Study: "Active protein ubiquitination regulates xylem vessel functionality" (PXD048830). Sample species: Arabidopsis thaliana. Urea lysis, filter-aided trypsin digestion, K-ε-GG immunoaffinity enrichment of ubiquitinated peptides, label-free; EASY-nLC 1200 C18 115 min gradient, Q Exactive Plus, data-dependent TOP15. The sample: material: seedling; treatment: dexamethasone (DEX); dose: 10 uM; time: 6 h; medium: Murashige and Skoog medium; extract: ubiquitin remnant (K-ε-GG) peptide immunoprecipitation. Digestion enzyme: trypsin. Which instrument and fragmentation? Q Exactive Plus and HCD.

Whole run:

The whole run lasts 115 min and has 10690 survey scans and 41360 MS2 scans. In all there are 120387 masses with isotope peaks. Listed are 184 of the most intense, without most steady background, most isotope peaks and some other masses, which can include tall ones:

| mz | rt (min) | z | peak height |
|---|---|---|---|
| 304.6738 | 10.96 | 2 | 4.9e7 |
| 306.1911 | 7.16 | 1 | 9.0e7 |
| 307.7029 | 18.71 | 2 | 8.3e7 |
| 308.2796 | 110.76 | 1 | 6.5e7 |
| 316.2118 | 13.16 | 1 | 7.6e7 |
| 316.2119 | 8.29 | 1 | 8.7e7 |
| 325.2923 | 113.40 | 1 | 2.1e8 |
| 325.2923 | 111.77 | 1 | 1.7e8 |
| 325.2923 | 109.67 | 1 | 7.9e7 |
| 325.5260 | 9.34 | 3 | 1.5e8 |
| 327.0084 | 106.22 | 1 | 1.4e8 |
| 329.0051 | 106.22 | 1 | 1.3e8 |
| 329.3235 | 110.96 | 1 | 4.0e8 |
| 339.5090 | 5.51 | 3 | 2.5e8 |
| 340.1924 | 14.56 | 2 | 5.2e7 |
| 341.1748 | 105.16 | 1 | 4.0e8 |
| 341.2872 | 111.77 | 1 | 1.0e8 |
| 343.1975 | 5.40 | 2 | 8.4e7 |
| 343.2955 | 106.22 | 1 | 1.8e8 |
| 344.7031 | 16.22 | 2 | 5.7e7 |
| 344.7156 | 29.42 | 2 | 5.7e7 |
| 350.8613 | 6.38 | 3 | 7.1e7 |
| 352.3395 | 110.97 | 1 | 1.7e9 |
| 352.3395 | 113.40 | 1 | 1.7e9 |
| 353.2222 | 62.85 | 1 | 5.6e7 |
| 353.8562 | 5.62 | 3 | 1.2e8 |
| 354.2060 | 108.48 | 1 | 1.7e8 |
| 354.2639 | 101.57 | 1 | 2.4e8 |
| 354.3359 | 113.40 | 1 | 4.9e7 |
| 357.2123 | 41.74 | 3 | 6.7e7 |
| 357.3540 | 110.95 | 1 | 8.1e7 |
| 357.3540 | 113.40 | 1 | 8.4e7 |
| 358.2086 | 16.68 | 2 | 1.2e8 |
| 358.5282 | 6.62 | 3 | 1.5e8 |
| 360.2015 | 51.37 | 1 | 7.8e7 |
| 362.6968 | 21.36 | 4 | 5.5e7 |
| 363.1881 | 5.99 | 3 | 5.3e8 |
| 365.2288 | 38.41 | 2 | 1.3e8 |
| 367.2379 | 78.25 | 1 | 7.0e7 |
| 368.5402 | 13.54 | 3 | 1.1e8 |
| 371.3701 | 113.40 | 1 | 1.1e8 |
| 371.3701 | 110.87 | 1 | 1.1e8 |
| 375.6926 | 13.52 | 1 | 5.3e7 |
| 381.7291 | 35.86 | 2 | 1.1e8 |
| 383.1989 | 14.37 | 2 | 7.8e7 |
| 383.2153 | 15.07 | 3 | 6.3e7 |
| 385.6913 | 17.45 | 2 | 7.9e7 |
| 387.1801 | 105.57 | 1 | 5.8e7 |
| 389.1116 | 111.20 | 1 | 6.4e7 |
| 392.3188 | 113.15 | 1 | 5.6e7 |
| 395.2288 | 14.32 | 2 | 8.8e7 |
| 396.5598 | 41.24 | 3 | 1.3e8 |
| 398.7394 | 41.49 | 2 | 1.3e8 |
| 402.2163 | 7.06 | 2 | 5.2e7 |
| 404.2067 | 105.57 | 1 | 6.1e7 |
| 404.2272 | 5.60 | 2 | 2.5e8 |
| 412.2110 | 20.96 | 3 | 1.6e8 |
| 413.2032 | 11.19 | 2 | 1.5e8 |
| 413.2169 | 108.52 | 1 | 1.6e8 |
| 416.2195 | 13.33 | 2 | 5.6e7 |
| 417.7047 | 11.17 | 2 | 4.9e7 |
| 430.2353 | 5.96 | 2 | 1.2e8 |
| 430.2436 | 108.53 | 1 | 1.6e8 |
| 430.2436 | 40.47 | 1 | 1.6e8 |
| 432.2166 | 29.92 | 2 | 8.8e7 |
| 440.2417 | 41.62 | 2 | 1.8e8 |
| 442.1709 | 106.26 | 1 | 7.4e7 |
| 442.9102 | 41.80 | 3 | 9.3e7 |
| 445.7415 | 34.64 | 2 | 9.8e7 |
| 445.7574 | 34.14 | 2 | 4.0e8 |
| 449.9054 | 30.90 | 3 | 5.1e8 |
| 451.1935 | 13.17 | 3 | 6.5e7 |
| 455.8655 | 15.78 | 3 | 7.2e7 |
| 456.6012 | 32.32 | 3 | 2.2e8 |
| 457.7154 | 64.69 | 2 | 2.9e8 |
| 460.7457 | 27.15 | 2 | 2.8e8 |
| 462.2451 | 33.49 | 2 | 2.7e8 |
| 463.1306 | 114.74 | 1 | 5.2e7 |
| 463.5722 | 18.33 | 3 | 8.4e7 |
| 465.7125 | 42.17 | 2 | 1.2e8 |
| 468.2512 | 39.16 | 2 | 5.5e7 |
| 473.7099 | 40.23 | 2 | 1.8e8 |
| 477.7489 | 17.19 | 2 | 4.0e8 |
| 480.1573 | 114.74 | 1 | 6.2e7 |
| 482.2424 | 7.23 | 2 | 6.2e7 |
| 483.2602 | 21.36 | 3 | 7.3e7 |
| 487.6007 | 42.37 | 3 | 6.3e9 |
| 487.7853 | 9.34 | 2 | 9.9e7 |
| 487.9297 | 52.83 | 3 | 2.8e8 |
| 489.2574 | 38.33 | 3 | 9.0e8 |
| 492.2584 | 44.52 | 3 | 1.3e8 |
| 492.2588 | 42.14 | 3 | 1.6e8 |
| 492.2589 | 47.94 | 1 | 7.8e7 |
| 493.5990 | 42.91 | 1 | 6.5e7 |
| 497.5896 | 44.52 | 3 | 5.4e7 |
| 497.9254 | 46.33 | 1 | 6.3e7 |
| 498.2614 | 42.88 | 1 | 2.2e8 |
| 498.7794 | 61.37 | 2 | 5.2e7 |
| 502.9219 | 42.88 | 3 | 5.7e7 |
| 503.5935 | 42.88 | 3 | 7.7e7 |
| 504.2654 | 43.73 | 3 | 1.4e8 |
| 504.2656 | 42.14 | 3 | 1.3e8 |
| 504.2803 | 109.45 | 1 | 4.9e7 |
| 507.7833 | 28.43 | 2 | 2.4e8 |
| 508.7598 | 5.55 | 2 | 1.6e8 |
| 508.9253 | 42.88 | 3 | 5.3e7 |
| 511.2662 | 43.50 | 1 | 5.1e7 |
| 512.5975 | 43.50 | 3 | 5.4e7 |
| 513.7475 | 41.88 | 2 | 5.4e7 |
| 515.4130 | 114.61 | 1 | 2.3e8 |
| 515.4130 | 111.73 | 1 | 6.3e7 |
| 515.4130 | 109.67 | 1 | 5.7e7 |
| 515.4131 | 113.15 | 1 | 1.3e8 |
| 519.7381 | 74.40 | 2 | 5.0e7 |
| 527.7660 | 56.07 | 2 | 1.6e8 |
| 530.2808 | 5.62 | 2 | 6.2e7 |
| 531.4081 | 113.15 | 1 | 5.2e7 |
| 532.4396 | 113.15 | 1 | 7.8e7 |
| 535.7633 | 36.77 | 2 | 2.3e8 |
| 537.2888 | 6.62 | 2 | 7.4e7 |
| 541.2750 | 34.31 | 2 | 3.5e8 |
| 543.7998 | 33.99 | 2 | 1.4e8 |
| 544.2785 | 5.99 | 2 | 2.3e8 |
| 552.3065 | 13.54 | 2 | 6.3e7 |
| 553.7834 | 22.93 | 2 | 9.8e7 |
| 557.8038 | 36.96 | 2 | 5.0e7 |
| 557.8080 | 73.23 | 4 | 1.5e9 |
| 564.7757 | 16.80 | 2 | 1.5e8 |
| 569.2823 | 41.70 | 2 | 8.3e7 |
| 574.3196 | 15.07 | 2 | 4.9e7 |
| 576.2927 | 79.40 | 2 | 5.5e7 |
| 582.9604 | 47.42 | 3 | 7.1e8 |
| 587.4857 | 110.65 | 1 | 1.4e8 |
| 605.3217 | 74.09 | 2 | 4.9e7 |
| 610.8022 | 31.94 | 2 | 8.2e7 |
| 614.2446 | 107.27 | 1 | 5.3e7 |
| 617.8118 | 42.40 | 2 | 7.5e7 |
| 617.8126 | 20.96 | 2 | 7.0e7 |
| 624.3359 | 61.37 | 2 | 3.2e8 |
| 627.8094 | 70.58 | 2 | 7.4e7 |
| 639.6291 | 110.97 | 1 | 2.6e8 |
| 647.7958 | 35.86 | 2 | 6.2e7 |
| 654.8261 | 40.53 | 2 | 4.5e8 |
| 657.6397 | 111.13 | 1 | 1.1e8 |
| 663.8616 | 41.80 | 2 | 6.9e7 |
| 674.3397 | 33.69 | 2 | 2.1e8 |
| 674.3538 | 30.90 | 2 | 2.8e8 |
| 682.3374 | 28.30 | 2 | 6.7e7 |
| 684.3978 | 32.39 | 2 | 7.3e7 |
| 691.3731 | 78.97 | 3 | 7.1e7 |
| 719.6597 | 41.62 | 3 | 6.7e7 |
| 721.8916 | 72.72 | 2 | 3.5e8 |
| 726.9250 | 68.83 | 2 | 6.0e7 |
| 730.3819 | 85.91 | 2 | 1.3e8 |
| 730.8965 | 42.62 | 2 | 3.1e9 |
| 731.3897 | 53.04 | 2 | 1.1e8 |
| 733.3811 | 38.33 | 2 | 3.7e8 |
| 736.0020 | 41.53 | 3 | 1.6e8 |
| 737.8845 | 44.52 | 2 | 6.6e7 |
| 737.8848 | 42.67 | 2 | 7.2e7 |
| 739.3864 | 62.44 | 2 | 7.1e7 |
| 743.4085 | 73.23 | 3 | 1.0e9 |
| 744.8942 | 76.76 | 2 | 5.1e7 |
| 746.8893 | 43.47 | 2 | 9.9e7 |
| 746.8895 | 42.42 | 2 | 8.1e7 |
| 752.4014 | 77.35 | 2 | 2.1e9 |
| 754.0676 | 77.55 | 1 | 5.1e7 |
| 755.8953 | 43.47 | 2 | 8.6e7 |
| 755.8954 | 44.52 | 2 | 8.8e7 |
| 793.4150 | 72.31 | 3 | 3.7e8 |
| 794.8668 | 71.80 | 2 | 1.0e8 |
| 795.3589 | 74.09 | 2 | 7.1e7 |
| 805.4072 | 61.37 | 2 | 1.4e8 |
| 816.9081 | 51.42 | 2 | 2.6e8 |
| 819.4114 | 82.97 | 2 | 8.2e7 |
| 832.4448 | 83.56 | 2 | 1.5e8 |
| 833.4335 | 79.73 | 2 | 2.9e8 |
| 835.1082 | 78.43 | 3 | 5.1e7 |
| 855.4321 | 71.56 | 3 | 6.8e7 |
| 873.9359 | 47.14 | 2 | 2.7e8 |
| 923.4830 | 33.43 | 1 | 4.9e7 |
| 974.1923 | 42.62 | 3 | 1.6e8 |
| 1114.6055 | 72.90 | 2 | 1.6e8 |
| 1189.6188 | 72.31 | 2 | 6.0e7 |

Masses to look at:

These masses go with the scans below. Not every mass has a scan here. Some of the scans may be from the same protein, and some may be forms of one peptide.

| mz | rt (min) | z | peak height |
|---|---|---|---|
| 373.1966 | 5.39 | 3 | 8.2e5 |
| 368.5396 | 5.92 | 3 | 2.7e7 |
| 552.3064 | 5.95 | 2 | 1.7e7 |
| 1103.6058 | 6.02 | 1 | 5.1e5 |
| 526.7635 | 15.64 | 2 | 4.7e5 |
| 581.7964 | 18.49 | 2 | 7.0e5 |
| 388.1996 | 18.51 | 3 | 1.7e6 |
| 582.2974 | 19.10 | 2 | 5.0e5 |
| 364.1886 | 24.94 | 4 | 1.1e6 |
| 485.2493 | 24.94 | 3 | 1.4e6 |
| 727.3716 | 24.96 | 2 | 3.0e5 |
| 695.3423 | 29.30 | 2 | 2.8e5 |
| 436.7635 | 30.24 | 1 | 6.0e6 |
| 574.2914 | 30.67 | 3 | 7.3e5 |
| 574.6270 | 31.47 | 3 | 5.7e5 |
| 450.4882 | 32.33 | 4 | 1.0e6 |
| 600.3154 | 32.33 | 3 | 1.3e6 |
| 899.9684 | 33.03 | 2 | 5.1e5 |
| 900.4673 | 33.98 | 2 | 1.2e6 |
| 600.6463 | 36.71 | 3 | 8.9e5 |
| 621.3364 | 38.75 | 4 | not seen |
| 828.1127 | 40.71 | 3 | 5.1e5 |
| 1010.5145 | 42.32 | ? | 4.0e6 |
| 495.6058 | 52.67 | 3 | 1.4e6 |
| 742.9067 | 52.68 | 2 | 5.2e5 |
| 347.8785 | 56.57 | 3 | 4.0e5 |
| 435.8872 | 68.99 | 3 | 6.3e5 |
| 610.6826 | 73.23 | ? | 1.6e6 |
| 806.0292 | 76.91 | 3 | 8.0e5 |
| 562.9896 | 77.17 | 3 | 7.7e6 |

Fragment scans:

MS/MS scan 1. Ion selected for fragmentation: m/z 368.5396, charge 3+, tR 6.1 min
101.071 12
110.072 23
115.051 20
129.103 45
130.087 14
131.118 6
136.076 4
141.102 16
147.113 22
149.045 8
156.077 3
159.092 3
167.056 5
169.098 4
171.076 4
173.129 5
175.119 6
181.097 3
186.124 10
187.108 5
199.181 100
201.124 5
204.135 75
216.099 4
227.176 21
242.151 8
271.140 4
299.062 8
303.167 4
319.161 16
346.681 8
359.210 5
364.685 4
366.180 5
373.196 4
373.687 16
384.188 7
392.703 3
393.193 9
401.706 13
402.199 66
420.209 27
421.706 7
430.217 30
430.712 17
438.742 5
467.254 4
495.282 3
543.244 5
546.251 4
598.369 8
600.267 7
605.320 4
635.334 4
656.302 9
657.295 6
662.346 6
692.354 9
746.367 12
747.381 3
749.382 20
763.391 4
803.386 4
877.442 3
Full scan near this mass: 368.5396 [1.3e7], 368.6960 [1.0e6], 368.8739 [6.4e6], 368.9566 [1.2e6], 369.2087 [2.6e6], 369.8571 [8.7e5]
Sequences that fit:
1) LIQSK(gg)TDGK - 99%
Peak annotations:
  101.071 immonium Q
  129.103 y1-H2O
  130.087 y1-NH3
  147.113 y1
  186.124 y2-H2O
  187.108 y2-NH3
  199.181 a2
  204.135 y2
  216.099 internal-QS
  227.176 b2
  242.151 internal-IQ
  319.161 y3
  402.199 y4-H2O
  420.209 y4
  430.217 y7-H2O 2+
  430.712 y7-NH3 2+
  546.251 internal-SK(gg)TD
  662.346 y5
  749.382 y6
  877.442 y7

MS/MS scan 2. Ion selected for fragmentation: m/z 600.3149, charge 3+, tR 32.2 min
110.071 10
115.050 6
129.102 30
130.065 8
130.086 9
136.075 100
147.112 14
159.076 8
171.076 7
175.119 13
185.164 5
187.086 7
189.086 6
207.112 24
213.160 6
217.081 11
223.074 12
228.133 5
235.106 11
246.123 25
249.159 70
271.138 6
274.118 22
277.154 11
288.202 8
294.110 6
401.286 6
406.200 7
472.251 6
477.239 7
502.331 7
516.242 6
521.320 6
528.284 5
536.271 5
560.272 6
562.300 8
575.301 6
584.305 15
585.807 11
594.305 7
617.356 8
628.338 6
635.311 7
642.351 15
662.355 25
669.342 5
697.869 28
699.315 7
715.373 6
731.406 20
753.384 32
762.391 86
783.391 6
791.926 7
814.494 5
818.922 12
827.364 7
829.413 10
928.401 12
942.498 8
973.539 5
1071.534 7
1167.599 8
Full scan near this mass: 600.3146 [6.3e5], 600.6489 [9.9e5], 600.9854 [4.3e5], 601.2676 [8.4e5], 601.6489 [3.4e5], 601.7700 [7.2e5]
Sequences that fit:
1) TDGK(gg)LVELNSHGSLSK - 99%
Peak annotations:
  110.071 immonium H
  129.102 y1-H2O
  130.086 y1-NH3
  147.112 y1
  189.086 a2
  217.081 b2
  406.200 y8-H2O 2+
  516.242 b4
  528.284 y14 3+
  536.271 y10 2+
  585.807 y11 2+
  594.305 prec-H2O 3+
  628.338 y6
  642.351 y12 2+
  715.373 y7
  783.391 b14 2+
  791.926 y14 2+
  829.413 y8
  942.498 y9
  1071.534 y10

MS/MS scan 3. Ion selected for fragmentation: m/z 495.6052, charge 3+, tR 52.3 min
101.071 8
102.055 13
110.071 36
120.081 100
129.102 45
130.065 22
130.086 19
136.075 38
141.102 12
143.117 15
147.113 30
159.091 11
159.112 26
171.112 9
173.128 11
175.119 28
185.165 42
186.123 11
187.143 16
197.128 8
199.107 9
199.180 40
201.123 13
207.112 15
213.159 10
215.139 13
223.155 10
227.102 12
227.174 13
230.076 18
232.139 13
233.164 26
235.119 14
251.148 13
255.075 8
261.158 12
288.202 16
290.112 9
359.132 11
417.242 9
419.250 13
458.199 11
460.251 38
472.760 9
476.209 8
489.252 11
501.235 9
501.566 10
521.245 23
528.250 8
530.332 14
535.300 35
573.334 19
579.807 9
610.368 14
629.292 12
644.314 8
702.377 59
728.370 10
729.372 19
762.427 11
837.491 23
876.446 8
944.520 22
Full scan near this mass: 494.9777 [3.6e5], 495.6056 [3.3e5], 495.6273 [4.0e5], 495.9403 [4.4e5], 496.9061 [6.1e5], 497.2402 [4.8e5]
Sequences that fit:
1) VLDNVK(gg)GDIELR - 99%
Peak annotations:
  102.055 immonium E
  175.119 y1
  185.165 a2
  213.159 b2
  288.202 y2
  417.242 y3
  472.760 y7 2+
  530.332 y4
  702.377 y6
  944.520 y7
Probable co-eluting peptide: HLGVAGLGGLGHVAVK [z=3] - y1 147.113, b2 251.148, b6 535.300, y6 610.368, b9 762.427, y9 837.491

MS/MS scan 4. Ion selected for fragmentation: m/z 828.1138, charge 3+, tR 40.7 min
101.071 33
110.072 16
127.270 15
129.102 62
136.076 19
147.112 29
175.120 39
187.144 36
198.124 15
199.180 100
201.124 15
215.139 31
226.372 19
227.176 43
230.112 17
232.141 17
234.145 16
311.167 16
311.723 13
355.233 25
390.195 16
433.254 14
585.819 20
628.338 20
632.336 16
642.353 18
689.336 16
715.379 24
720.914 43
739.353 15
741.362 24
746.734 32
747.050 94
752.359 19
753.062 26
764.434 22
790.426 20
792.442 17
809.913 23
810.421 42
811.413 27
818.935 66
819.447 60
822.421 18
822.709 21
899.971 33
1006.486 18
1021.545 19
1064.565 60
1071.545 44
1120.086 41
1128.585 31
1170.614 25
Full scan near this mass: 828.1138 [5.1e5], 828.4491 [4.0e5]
Compared with scan 2, this peptide measures about 683.40 Da heavier. Recurring here: scan 2's y1, y6, y7, y10, y11 2+ and y12 2+.
Sequences that fit:
1) LIQSK(gg)TDGK(gg)LVELNSHGSLSK - 90%
Peak annotations:
  101.071 immonium Q
  110.072 immonium H
  129.102 y1-H2O
  147.112 y1
  199.180 a2
  201.124 internal-SL
  227.176 b2
  234.145 y2
  355.233 b3
  585.819 y11 2+
  628.338 y6
  642.353 y12 2+
  715.379 y7
  790.426 y20 3+
  811.413 y8-H2O
  899.971 y16 2+
  1064.565 y18 2+
  1071.545 y10
  1120.086 y19-NH3 2+
  1128.585 y19 2+
  1170.614 y11

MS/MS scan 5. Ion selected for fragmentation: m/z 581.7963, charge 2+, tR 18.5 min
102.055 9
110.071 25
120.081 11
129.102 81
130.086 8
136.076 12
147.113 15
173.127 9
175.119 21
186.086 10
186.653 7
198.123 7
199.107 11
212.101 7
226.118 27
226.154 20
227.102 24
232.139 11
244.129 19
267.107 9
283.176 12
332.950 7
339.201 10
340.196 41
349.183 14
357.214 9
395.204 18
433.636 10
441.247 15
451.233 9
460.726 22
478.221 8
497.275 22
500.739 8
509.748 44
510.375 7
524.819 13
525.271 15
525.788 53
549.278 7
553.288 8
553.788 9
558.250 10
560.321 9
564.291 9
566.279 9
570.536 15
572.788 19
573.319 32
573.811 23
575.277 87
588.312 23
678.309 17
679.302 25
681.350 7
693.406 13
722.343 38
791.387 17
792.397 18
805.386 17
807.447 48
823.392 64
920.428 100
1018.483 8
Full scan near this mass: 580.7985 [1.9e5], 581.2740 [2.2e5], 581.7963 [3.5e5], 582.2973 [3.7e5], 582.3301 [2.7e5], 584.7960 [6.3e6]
Sequences that fit:
1) K(gg)PTFPESSR - 99%
Peak annotations:
  102.055 immonium E
  120.081 immonium F
  175.119 y1
  340.196 b2
  349.183 y3
  441.247 b3
  460.726 y8 2+
  478.221 y4
  558.250 y5-NH3
  560.321 a4
  572.788 prec-H2O 2+
  575.277 y5
  588.312 b4
  722.343 y6
  805.386 y7-H2O
  823.392 y7

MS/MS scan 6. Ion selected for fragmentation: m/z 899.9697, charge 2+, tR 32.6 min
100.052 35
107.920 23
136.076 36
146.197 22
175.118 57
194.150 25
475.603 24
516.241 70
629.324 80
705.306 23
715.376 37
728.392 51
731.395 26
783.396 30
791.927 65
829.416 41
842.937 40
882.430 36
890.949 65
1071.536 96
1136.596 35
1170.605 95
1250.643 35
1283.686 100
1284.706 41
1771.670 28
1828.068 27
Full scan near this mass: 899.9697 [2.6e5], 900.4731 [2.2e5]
Same neutral mass as scan 2, in a different charge state and at about the same time. Shared peaks include that scan's b4, b14 2+, y7, y8, y10 and y14 2+.
Sequences that fit:
1) TDGK(gg)LVELNSHGSLSK - 90%
Peak annotations:
  516.241 b4
  629.324 b5
  715.376 y7
  728.392 b6
  783.396 b14 2+
  791.927 y14 2+
  829.416 y8
  890.949 prec-H2O 2+
  1071.536 y10
  1170.605 y11
  1283.686 y12

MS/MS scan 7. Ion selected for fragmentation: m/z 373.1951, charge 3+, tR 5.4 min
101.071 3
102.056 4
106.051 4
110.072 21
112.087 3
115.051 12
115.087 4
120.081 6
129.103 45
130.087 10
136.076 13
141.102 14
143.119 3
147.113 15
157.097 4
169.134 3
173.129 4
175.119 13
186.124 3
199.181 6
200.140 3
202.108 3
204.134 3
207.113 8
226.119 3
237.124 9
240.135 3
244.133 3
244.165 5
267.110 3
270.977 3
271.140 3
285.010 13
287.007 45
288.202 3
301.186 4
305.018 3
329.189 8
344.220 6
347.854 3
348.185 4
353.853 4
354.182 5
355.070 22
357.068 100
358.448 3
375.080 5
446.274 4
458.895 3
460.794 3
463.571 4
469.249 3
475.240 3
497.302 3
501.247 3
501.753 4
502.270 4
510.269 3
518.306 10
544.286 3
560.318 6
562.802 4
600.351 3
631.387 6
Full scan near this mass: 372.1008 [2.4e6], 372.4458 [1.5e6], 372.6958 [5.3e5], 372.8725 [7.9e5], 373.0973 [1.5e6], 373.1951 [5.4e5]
Sequences that fit: no confident match

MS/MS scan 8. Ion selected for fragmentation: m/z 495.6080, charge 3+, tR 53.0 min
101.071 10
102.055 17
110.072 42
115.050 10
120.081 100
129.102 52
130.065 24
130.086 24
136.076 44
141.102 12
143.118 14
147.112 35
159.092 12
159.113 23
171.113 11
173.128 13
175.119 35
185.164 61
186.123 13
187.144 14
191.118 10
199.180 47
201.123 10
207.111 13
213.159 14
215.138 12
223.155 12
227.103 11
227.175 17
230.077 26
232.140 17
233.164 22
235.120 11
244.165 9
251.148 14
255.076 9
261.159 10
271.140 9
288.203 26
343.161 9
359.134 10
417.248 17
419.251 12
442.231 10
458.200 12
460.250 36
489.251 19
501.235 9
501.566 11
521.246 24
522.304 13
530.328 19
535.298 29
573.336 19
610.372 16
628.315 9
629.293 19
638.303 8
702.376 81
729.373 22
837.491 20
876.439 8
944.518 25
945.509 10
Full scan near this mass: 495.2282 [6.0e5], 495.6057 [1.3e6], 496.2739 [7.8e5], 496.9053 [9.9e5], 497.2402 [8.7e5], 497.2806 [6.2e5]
Same precursor as scan 3. Recurring here: scan 3's b2, y1, y2, y3, y4, y6 and y7.
Sequences that fit:
1) VLDNVK(gg)GDIELR - 99%
Peak annotations:
  102.055 immonium E
  175.119 y1
  185.164 a2
  213.159 b2
  288.203 y2
  343.161 internal-LDN
  417.248 y3
  442.231 b4
  522.304 y8 2+
  530.328 y4
  628.315 y10-NH3 2+
  702.376 y6
  944.518 y7

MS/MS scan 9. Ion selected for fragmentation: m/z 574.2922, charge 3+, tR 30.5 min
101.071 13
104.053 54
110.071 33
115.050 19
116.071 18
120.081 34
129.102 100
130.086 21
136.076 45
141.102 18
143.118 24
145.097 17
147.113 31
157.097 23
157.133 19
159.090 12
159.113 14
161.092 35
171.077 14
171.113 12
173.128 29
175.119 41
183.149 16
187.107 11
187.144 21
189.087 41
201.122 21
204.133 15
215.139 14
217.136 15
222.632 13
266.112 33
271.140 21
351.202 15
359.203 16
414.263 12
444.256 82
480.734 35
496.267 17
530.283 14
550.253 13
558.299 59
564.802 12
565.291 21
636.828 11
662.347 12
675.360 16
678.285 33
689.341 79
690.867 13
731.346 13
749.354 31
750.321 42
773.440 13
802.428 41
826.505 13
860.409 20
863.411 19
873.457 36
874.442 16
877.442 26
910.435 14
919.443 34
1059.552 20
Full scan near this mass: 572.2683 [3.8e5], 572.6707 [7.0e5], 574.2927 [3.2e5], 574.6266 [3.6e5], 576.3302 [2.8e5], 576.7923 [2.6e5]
Sequences that fit:
1) TSSSGK(gg)SVAIMNPATR - 99%
Peak annotations:
  104.053 immonium M
  161.092 a2
  171.077 b2-H2O
  175.119 y1
  189.087 b2
  222.632 y4 2+
  271.140 y5-NH3 2+
  444.256 y4
  530.283 y10 2+
  558.299 y5
  689.341 y6
  802.428 y7
  873.457 y8
  919.443 b9
  1059.552 y10

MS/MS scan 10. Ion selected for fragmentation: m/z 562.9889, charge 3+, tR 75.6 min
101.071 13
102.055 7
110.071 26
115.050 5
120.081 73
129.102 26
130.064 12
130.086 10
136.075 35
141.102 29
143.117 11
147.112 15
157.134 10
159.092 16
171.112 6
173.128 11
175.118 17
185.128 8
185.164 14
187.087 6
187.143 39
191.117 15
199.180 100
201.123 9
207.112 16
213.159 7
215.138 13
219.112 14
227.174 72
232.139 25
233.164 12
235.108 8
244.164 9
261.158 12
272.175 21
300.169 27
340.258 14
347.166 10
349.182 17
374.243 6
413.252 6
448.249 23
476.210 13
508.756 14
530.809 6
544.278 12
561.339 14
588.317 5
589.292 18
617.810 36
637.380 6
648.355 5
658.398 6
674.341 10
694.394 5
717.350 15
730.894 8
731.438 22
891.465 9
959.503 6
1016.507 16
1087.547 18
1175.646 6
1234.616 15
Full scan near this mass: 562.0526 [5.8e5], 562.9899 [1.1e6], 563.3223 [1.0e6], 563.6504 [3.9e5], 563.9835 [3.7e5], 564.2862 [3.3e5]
Sequences that fit:
1) IWLVDSK(gg)GLIVSSR - 99%
Peak annotations:
  159.092 immonium W
  175.118 y1
  272.175 a2
  300.169 b2
  349.182 y3
  413.252 b3
  448.249 y4
  530.809 y9 2+
  561.339 y5
  588.317 y10 2+
  694.394 y12 2+
  731.438 y7
  1175.646 y10

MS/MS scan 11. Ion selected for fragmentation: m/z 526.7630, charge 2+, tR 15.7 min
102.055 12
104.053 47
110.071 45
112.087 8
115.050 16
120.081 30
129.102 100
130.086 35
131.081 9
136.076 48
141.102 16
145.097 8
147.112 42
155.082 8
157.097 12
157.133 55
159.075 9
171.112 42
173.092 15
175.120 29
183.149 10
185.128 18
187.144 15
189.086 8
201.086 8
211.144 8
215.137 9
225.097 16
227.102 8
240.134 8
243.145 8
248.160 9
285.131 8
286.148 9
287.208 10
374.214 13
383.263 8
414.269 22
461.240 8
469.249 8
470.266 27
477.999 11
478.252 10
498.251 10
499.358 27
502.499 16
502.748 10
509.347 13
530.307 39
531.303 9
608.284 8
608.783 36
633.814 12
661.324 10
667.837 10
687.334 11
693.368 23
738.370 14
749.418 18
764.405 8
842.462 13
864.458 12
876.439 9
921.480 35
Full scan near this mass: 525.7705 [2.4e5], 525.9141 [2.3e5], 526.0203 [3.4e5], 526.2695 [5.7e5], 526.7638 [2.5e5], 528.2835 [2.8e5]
Sequences that fit:
1) MGDFK(gg)AAAK - 70%
Peak annotations:
  104.053 immonium M
  120.081 immonium F
  129.102 y1-H2O
  130.086 y1-NH3
  147.112 y1
  461.240 y8 2+
  749.418 y6
  864.458 y7
  921.480 y8

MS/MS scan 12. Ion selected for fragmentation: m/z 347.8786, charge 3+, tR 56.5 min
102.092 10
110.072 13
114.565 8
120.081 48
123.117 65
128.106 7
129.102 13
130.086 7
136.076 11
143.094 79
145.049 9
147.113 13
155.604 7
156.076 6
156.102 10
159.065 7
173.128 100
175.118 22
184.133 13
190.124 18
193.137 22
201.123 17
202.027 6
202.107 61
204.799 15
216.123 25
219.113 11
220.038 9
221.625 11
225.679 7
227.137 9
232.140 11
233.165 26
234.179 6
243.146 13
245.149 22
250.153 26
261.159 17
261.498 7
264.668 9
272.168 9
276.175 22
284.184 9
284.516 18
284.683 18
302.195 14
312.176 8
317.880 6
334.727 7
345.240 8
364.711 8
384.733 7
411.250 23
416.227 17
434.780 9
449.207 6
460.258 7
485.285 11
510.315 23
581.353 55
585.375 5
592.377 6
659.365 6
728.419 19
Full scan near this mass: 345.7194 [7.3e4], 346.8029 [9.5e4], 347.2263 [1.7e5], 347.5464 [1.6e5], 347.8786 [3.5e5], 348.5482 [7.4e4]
Sequences that fit:
1) SLIFAVVHR - 99%
Peak annotations:
  110.072 immonium H
  120.081 immonium F
  173.128 a2
  175.118 y1
  201.123 b2
  312.176 y2
  364.711 y6 2+
  411.250 y3
  510.315 y4
  581.353 y5
  728.419 y6

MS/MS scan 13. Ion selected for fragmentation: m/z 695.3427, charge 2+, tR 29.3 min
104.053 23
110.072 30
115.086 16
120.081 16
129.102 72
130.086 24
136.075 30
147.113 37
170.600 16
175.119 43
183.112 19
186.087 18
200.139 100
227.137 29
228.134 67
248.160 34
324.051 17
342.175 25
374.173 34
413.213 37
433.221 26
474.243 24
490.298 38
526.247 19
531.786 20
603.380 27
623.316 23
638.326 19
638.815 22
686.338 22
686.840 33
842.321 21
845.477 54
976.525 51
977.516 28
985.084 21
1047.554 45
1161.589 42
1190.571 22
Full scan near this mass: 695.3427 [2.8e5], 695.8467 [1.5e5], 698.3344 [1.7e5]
Sequences that fit: no confident match

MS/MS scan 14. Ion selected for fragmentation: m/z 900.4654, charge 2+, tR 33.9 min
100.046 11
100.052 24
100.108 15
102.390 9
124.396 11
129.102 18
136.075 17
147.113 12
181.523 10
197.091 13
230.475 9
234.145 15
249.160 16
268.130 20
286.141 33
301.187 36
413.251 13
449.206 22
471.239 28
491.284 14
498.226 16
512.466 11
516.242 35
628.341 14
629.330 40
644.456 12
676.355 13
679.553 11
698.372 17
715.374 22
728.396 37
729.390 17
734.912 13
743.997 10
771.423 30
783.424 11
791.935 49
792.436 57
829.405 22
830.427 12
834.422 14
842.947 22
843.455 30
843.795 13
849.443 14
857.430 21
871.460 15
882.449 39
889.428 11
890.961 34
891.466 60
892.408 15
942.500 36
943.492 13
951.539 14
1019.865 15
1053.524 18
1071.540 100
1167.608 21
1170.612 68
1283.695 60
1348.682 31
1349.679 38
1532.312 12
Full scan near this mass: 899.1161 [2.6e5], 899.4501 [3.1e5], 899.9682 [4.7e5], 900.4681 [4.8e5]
Sequences that fit:
1) TDGK(gg)LVELNSHGSLSK selected as M+1 - 99%
Peak annotations:
  129.102 y1-H2O
  147.113 y1
  234.145 y2
  413.251 internal-GK(gg)L
  491.284 y5
  498.226 b4-H2O
  516.242 b4
  628.341 y6
  629.330 b5
  715.374 y7
  728.396 b6
  783.424 y14-NH3 2+
  791.935 y14 2+
  792.436 y14 2+ iso1
  829.405 y8
  849.443 y15 2+
  857.430 b7
  890.961 prec-H2O 2+
  891.466 prec-NH3 2+
  942.500 y9
  1053.524 y10-H2O
  1071.540 y10
  1170.612 y11
  1283.695 y12

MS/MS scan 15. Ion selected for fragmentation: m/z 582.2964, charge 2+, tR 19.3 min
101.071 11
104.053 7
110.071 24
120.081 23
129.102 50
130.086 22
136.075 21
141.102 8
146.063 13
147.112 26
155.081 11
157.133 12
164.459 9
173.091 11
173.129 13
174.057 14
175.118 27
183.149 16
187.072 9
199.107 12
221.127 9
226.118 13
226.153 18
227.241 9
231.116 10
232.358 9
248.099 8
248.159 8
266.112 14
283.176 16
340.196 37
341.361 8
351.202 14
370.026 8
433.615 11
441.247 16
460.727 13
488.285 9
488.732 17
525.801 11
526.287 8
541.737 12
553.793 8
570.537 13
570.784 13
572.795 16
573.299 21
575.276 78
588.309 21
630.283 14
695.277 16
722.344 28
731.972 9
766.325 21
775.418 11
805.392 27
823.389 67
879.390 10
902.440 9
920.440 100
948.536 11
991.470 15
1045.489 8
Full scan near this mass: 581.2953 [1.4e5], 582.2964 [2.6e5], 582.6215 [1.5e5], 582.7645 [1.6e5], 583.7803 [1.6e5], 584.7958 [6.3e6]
Sequences that fit:
1) K(gg)PTFPESSR selected as M+1 - 99%
Peak annotations:
  120.081 immonium F
  175.118 y1
  199.107 internal-PT
  340.196 b2
  441.247 b3
  460.727 y8 2+
  572.795 prec-H2O 2+
  573.299 prec-H2O 2+ iso1
  575.276 y5
  588.309 b4
  722.344 y6
  805.392 y7-H2O
  823.389 y7
  902.440 y8-H2O
  920.440 y8

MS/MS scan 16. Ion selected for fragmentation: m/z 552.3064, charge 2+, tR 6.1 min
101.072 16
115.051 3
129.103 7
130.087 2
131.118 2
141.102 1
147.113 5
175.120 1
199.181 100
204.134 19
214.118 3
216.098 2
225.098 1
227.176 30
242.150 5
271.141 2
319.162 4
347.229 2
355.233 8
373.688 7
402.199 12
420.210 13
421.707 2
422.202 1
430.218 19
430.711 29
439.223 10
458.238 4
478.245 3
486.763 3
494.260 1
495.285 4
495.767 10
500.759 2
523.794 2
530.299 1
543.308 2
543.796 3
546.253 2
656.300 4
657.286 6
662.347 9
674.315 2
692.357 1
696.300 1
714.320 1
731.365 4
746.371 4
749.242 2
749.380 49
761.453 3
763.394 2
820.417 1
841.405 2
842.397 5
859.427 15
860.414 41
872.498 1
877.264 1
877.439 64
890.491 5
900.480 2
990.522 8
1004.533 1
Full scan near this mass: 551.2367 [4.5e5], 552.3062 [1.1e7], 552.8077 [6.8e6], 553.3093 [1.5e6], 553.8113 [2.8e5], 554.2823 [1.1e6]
The same neutral mass as scan 1, in a different charge state and at about the same time. The peaks in common include that scan's b2, y1, y2, y3, y4, y5, y6 and y7.
Sequences that fit:
1) LIQSK(gg)TDGK - 99%
Peak annotations:
  101.072 immonium Q
  129.103 y1-H2O
  130.087 y1-NH3
  147.113 y1
  199.181 a2
  204.134 y2
  216.098 internal-QS
  227.176 b2
  242.150 internal-IQ
  319.162 y3
  355.233 b3
  402.199 y4-H2O
  420.210 y4
  430.218 y7-H2O 2+
  430.711 y7-NH3 2+
  439.223 y7 2+
  458.238 internal-QSK(gg)
  486.763 y8-H2O 2+
  495.767 y8 2+
  543.796 prec-NH3 2+
  546.253 internal-SK(gg)TD
  662.347 y5
  731.365 y6-H2O
  749.380 y6
  859.427 y7-H2O
  860.414 y7-NH3
  877.439 y7
  900.480 b7
  990.522 y8

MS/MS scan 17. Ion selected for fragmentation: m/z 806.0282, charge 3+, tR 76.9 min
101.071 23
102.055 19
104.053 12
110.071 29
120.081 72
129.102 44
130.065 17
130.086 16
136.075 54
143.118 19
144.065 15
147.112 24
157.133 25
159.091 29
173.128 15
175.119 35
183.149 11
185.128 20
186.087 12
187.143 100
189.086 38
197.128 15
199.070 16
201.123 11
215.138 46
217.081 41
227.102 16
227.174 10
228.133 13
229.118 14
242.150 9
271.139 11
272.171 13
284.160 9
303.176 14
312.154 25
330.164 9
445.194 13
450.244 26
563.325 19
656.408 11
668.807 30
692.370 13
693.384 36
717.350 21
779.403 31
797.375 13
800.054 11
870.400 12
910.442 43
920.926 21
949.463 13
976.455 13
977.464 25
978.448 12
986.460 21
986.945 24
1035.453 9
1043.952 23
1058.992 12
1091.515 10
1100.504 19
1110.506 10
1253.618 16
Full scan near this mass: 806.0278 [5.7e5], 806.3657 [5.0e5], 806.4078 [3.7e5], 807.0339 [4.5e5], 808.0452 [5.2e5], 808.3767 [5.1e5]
Sequences that fit:
1) DTIDMTENGGETK(gg)MSELFQR - 99%
Peak annotations:
  101.071 immonium Q
  102.055 immonium E
  104.053 immonium M
  120.081 immonium F
  175.119 y1
  189.086 a2
  199.070 b2-H2O
  217.081 b2
  303.176 y2
  312.154 b3-H2O
  330.164 b3
  445.194 b4
  450.244 y3
  563.325 y4
  692.370 y5
  779.403 y6
  797.375 y13-NH3 2+
  870.400 y14 2+
  910.442 y7
  920.926 y15 2+
  1035.453 y17-NH3 2+
  1043.952 y17 2+
  1100.504 y18 2+
  1253.618 y9

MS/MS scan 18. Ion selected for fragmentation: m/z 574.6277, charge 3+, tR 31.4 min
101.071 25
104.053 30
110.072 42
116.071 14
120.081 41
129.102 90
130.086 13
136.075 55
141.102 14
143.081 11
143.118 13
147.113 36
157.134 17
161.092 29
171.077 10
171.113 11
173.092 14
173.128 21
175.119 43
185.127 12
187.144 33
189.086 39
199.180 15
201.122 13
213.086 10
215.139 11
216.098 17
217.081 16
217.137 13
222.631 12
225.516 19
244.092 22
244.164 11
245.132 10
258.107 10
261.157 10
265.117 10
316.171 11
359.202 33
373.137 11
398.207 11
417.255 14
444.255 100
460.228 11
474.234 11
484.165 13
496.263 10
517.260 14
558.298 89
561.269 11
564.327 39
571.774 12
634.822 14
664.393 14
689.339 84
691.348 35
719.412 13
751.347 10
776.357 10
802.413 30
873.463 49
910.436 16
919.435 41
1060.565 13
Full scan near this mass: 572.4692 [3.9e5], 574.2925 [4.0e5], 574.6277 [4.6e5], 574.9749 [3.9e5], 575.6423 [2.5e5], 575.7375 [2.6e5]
Sequences that fit:
1) TSSSGK(gg)SVAIMNPATR selected as M+1 - 90%
Peak annotations:
  104.053 immonium M
  161.092 a2
  171.077 b2-H2O
  175.119 y1
  189.086 b2
  222.631 y4 2+
  258.107 b3-H2O
  316.171 internal-AIM
  444.255 y4
  460.228 b9 2+
  558.298 y5
  689.339 y6
  873.463 y8

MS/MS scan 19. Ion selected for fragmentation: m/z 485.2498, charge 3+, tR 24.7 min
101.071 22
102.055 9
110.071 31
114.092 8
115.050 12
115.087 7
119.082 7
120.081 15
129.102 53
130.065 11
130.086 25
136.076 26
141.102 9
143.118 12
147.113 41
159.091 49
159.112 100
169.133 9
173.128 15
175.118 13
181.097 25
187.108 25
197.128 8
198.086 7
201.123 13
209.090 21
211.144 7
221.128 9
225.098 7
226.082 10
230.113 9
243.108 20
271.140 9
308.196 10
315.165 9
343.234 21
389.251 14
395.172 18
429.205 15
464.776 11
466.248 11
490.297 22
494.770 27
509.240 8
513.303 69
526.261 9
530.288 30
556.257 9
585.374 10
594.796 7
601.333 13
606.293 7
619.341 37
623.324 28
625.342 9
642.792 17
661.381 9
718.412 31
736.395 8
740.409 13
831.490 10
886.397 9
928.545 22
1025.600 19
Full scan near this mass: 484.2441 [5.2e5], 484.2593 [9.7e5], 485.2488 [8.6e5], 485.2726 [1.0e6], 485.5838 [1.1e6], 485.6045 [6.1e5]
Sequences that fit:
1) (pyro)-QPWAHEHK(gg)PVK - 99%
Peak annotations:
  101.071 immonium Q
  102.055 immonium E
  110.071 immonium H
  129.102 y1-H2O
  130.086 y1-NH3
  147.113 y1
  159.091 immonium W
  181.097 a2
  209.090 b2
  343.234 y3
  395.172 b3
  494.770 y7 2+
  530.288 y8 2+
  556.257 b8 2+
  585.374 y4
  623.324 y9 2+

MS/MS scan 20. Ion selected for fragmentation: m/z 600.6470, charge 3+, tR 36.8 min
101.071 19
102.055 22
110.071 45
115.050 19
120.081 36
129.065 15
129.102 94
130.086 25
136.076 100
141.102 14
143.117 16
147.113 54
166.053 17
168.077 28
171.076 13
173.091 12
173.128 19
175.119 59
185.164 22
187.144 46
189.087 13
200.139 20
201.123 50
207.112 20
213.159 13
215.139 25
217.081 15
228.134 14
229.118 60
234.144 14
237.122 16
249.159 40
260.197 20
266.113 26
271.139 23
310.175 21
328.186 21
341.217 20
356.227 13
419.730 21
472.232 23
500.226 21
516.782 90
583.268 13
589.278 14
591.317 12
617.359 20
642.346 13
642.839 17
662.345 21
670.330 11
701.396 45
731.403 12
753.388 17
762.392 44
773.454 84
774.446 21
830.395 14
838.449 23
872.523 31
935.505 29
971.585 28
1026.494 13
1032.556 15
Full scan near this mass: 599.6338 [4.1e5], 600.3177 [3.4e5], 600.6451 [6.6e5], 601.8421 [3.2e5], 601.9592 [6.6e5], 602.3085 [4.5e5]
Sequences that fit:
1) TDGK(gg)LVELN(deam)SHGSLSK - 25%
2) TDGK(gg)LVELNSHGSLSK selected as M+1 - 20%
Peak annotations, taking the likeliest candidate:
  102.055 immonium E
  110.071 immonium H
  129.102 y1-H2O
  130.086 y1-NH3
  147.113 y1
  189.087 a2
  217.081 b2
  234.144 y2
  642.839 y12 2+
  830.395 y8

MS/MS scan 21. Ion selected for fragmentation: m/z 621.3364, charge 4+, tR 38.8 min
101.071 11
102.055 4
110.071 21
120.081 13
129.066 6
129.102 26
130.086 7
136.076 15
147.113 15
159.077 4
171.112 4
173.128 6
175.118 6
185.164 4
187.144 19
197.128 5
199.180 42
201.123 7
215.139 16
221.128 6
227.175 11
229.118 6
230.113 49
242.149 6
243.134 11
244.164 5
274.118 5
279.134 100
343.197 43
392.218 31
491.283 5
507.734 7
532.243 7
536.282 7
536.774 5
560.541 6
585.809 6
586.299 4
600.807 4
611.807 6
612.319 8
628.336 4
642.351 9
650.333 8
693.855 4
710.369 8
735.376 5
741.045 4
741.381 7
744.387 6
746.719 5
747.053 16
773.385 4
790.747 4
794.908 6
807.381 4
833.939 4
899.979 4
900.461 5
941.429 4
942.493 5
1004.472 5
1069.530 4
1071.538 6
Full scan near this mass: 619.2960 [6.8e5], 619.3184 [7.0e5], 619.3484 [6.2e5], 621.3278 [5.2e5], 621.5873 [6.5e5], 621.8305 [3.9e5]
The same neutral mass as scan 4, in a different charge state, but 2 min earlier. The peaks in common include that scan's b2, y1, y6, y10, y11 2+, y12 2+ and y16 2+.
Sequences that fit:
1) LIQSK(gg)TDGK(gg)LVELNSHGSLSK - 70%
Peak annotations:
  101.071 immonium Q
  102.055 immonium E
  110.071 immonium H
  129.102 y1-H2O
  130.086 y1-NH3
  147.113 y1
  199.180 a2
  227.175 b2
  491.283 y5
  536.282 y10 2+
  585.809 y11 2+
  628.336 y6
  642.351 y12 2+
  899.979 y16 2+
  900.461 b7
  942.493 y9
  1071.538 y10

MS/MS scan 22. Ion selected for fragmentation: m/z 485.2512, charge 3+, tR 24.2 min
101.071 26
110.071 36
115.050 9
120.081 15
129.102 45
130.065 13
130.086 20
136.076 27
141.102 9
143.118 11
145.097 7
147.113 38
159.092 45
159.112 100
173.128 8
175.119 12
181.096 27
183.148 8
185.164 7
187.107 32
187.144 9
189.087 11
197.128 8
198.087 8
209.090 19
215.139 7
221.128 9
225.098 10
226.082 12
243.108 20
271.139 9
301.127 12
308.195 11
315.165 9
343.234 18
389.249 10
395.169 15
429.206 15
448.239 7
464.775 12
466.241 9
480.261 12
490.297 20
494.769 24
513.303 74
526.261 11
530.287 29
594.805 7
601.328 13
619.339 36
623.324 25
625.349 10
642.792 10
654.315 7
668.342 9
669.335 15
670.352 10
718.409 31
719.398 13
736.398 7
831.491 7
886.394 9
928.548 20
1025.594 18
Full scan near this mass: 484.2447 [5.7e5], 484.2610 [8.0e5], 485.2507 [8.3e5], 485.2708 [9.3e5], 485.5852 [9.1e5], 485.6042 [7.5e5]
The same precursor as scan 19. Shared peaks include that scan's b2, b3, y1, y3, y7 2+, y8 2+ and y9 2+.
Sequences that fit:
1) (pyro)-QPWAHEHK(gg)PVK - 99%
Peak annotations:
  101.071 immonium Q
  110.071 immonium H
  129.102 y1-H2O
  130.086 y1-NH3
  147.113 y1
  159.092 immonium W
  181.096 a2
  209.090 b2
  343.234 y3
  395.169 b3
  448.239 y10 3+
  494.769 y7 2+
  530.287 y8 2+
  623.324 y9 2+
  654.315 b10 2+

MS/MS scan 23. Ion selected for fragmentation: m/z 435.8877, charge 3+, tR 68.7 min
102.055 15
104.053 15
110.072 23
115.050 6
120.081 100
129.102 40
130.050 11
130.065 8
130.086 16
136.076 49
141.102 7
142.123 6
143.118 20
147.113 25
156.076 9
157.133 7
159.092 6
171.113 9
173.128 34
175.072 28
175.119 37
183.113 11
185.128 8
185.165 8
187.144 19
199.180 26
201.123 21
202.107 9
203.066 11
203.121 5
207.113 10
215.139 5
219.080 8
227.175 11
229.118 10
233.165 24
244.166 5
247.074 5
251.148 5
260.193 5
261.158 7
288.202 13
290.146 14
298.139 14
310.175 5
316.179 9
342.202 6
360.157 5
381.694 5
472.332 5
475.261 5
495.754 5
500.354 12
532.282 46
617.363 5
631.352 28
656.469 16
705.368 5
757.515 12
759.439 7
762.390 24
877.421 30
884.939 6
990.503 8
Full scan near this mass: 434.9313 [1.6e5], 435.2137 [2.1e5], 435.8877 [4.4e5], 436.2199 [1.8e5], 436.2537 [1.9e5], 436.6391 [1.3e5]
Sequences that fit:
1) DSILDMVK(gg)DR - 99%
Peak annotations:
  104.053 immonium M
  175.072 a2
  175.119 y1
  203.066 b2
  290.146 y2
  298.139 b3-H2O
  316.179 y4 2+
  342.202 internal-ILD
  360.157 internal-LDM
  495.754 y7 2+
  532.282 y3
  631.352 y4
  762.390 y5
  877.421 y6
  990.503 y7

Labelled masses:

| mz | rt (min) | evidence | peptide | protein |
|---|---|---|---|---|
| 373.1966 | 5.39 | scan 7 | unlabelled | - |
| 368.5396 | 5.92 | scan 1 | LIQSK(gg)TDGK | BRIZ2 |
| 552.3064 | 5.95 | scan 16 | LIQSK(gg)TDGK | BRIZ2 |
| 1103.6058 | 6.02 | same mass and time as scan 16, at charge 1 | LIQSK(gg)TDGK | BRIZ2 |
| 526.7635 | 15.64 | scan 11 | MGDFK(gg)AAAK (uncertain) | TIF3C1, if the peptide is right |
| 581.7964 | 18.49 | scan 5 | K(gg)PTFPESSR | TIF3C1 |
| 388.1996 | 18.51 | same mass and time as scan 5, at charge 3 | K(gg)PTFPESSR | TIF3C1 |
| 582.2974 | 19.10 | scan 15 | K(gg)PTFPESSR selected as M+1 | TIF3C1 |
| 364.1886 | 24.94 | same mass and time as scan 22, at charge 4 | (pyro)-QPWAHEHK(gg)PVK | NADP-ME2 |
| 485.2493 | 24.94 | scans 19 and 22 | (pyro)-QPWAHEHK(gg)PVK | NADP-ME2 |
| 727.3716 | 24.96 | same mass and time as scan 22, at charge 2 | (pyro)-QPWAHEHK(gg)PVK | NADP-ME2 |
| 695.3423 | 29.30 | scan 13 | unlabelled | - |
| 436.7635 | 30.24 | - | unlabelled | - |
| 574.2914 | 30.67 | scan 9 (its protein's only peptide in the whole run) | TSSSGK(gg)SVAIMNPATR | ALDH11A3 (rests on one peptide) |
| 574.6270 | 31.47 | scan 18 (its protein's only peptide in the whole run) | TSSSGK(gg)SVAIMNPATR selected as M+1 | ALDH11A3 (rests on one peptide) |
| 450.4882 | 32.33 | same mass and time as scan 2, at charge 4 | TDGK(gg)LVELNSHGSLSK | BRIZ2 |
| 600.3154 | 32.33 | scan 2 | TDGK(gg)LVELNSHGSLSK | BRIZ2 |
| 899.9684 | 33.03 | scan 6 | TDGK(gg)LVELNSHGSLSK | BRIZ2 |
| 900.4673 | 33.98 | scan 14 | TDGK(gg)LVELNSHGSLSK selected as M+1 | BRIZ2 |
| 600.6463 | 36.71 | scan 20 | TDGK(gg)LVELN(deam)SHGSLSK (only a guess) | BRIZ2, if the peptide is right |
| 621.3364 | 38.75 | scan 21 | LIQSK(gg)TDGK(gg)LVELNSHGSLSK (uncertain) | BRIZ2, if the peptide is right |
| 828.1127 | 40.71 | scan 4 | LIQSK(gg)TDGK(gg)LVELNSHGSLSK | BRIZ2 |
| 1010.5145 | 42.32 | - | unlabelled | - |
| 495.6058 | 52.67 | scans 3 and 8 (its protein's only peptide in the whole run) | VLDNVK(gg)GDIELR | ABCB4 (or a close relative) (rests on one peptide) |
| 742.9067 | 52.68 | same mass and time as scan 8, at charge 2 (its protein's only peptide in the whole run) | VLDNVK(gg)GDIELR | ABCB4 (or a close relative) (rests on one peptide) |
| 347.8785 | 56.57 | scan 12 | SLIFAVVHR | SOT11 |
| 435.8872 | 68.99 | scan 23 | DSILDMVK(gg)DR | TIF3C1 |
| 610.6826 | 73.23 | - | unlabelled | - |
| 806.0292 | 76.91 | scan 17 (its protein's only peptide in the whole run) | DTIDMTENGGETK(gg)MSELFQR | ERD6 (rests on one peptide) |
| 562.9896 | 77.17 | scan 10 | IWLVDSK(gg)GLIVSSR | NADP-ME2 (or a close relative) |

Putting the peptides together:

- Scans 1, 2, 4, 6, 14 and 16: 3 peptides of BRAP2 RING ZnF UBP domain-containing protein 2 (BRIZ2, O80996). These scans cover residues 278-298 of its 479 residues. Scans 20 and 21 may belong here too.
- Scans 5, 15 and 23: 2 peptides of Eukaryotic translation initiation factor 3 subunit C (TIF3C1, O49160). These scans cover residues 469-477 and 700-709 of its 900 residues. Scan 11 may belong here too.
- Scans 10, 19 and 22: 2 peptides of NADP-dependent malic enzyme 2 (NADP-ME2, Q9LYG3). These scans cover residues 366-379 and 388-398 of its 588 residues. 1 of the peptides could also come from a close relative.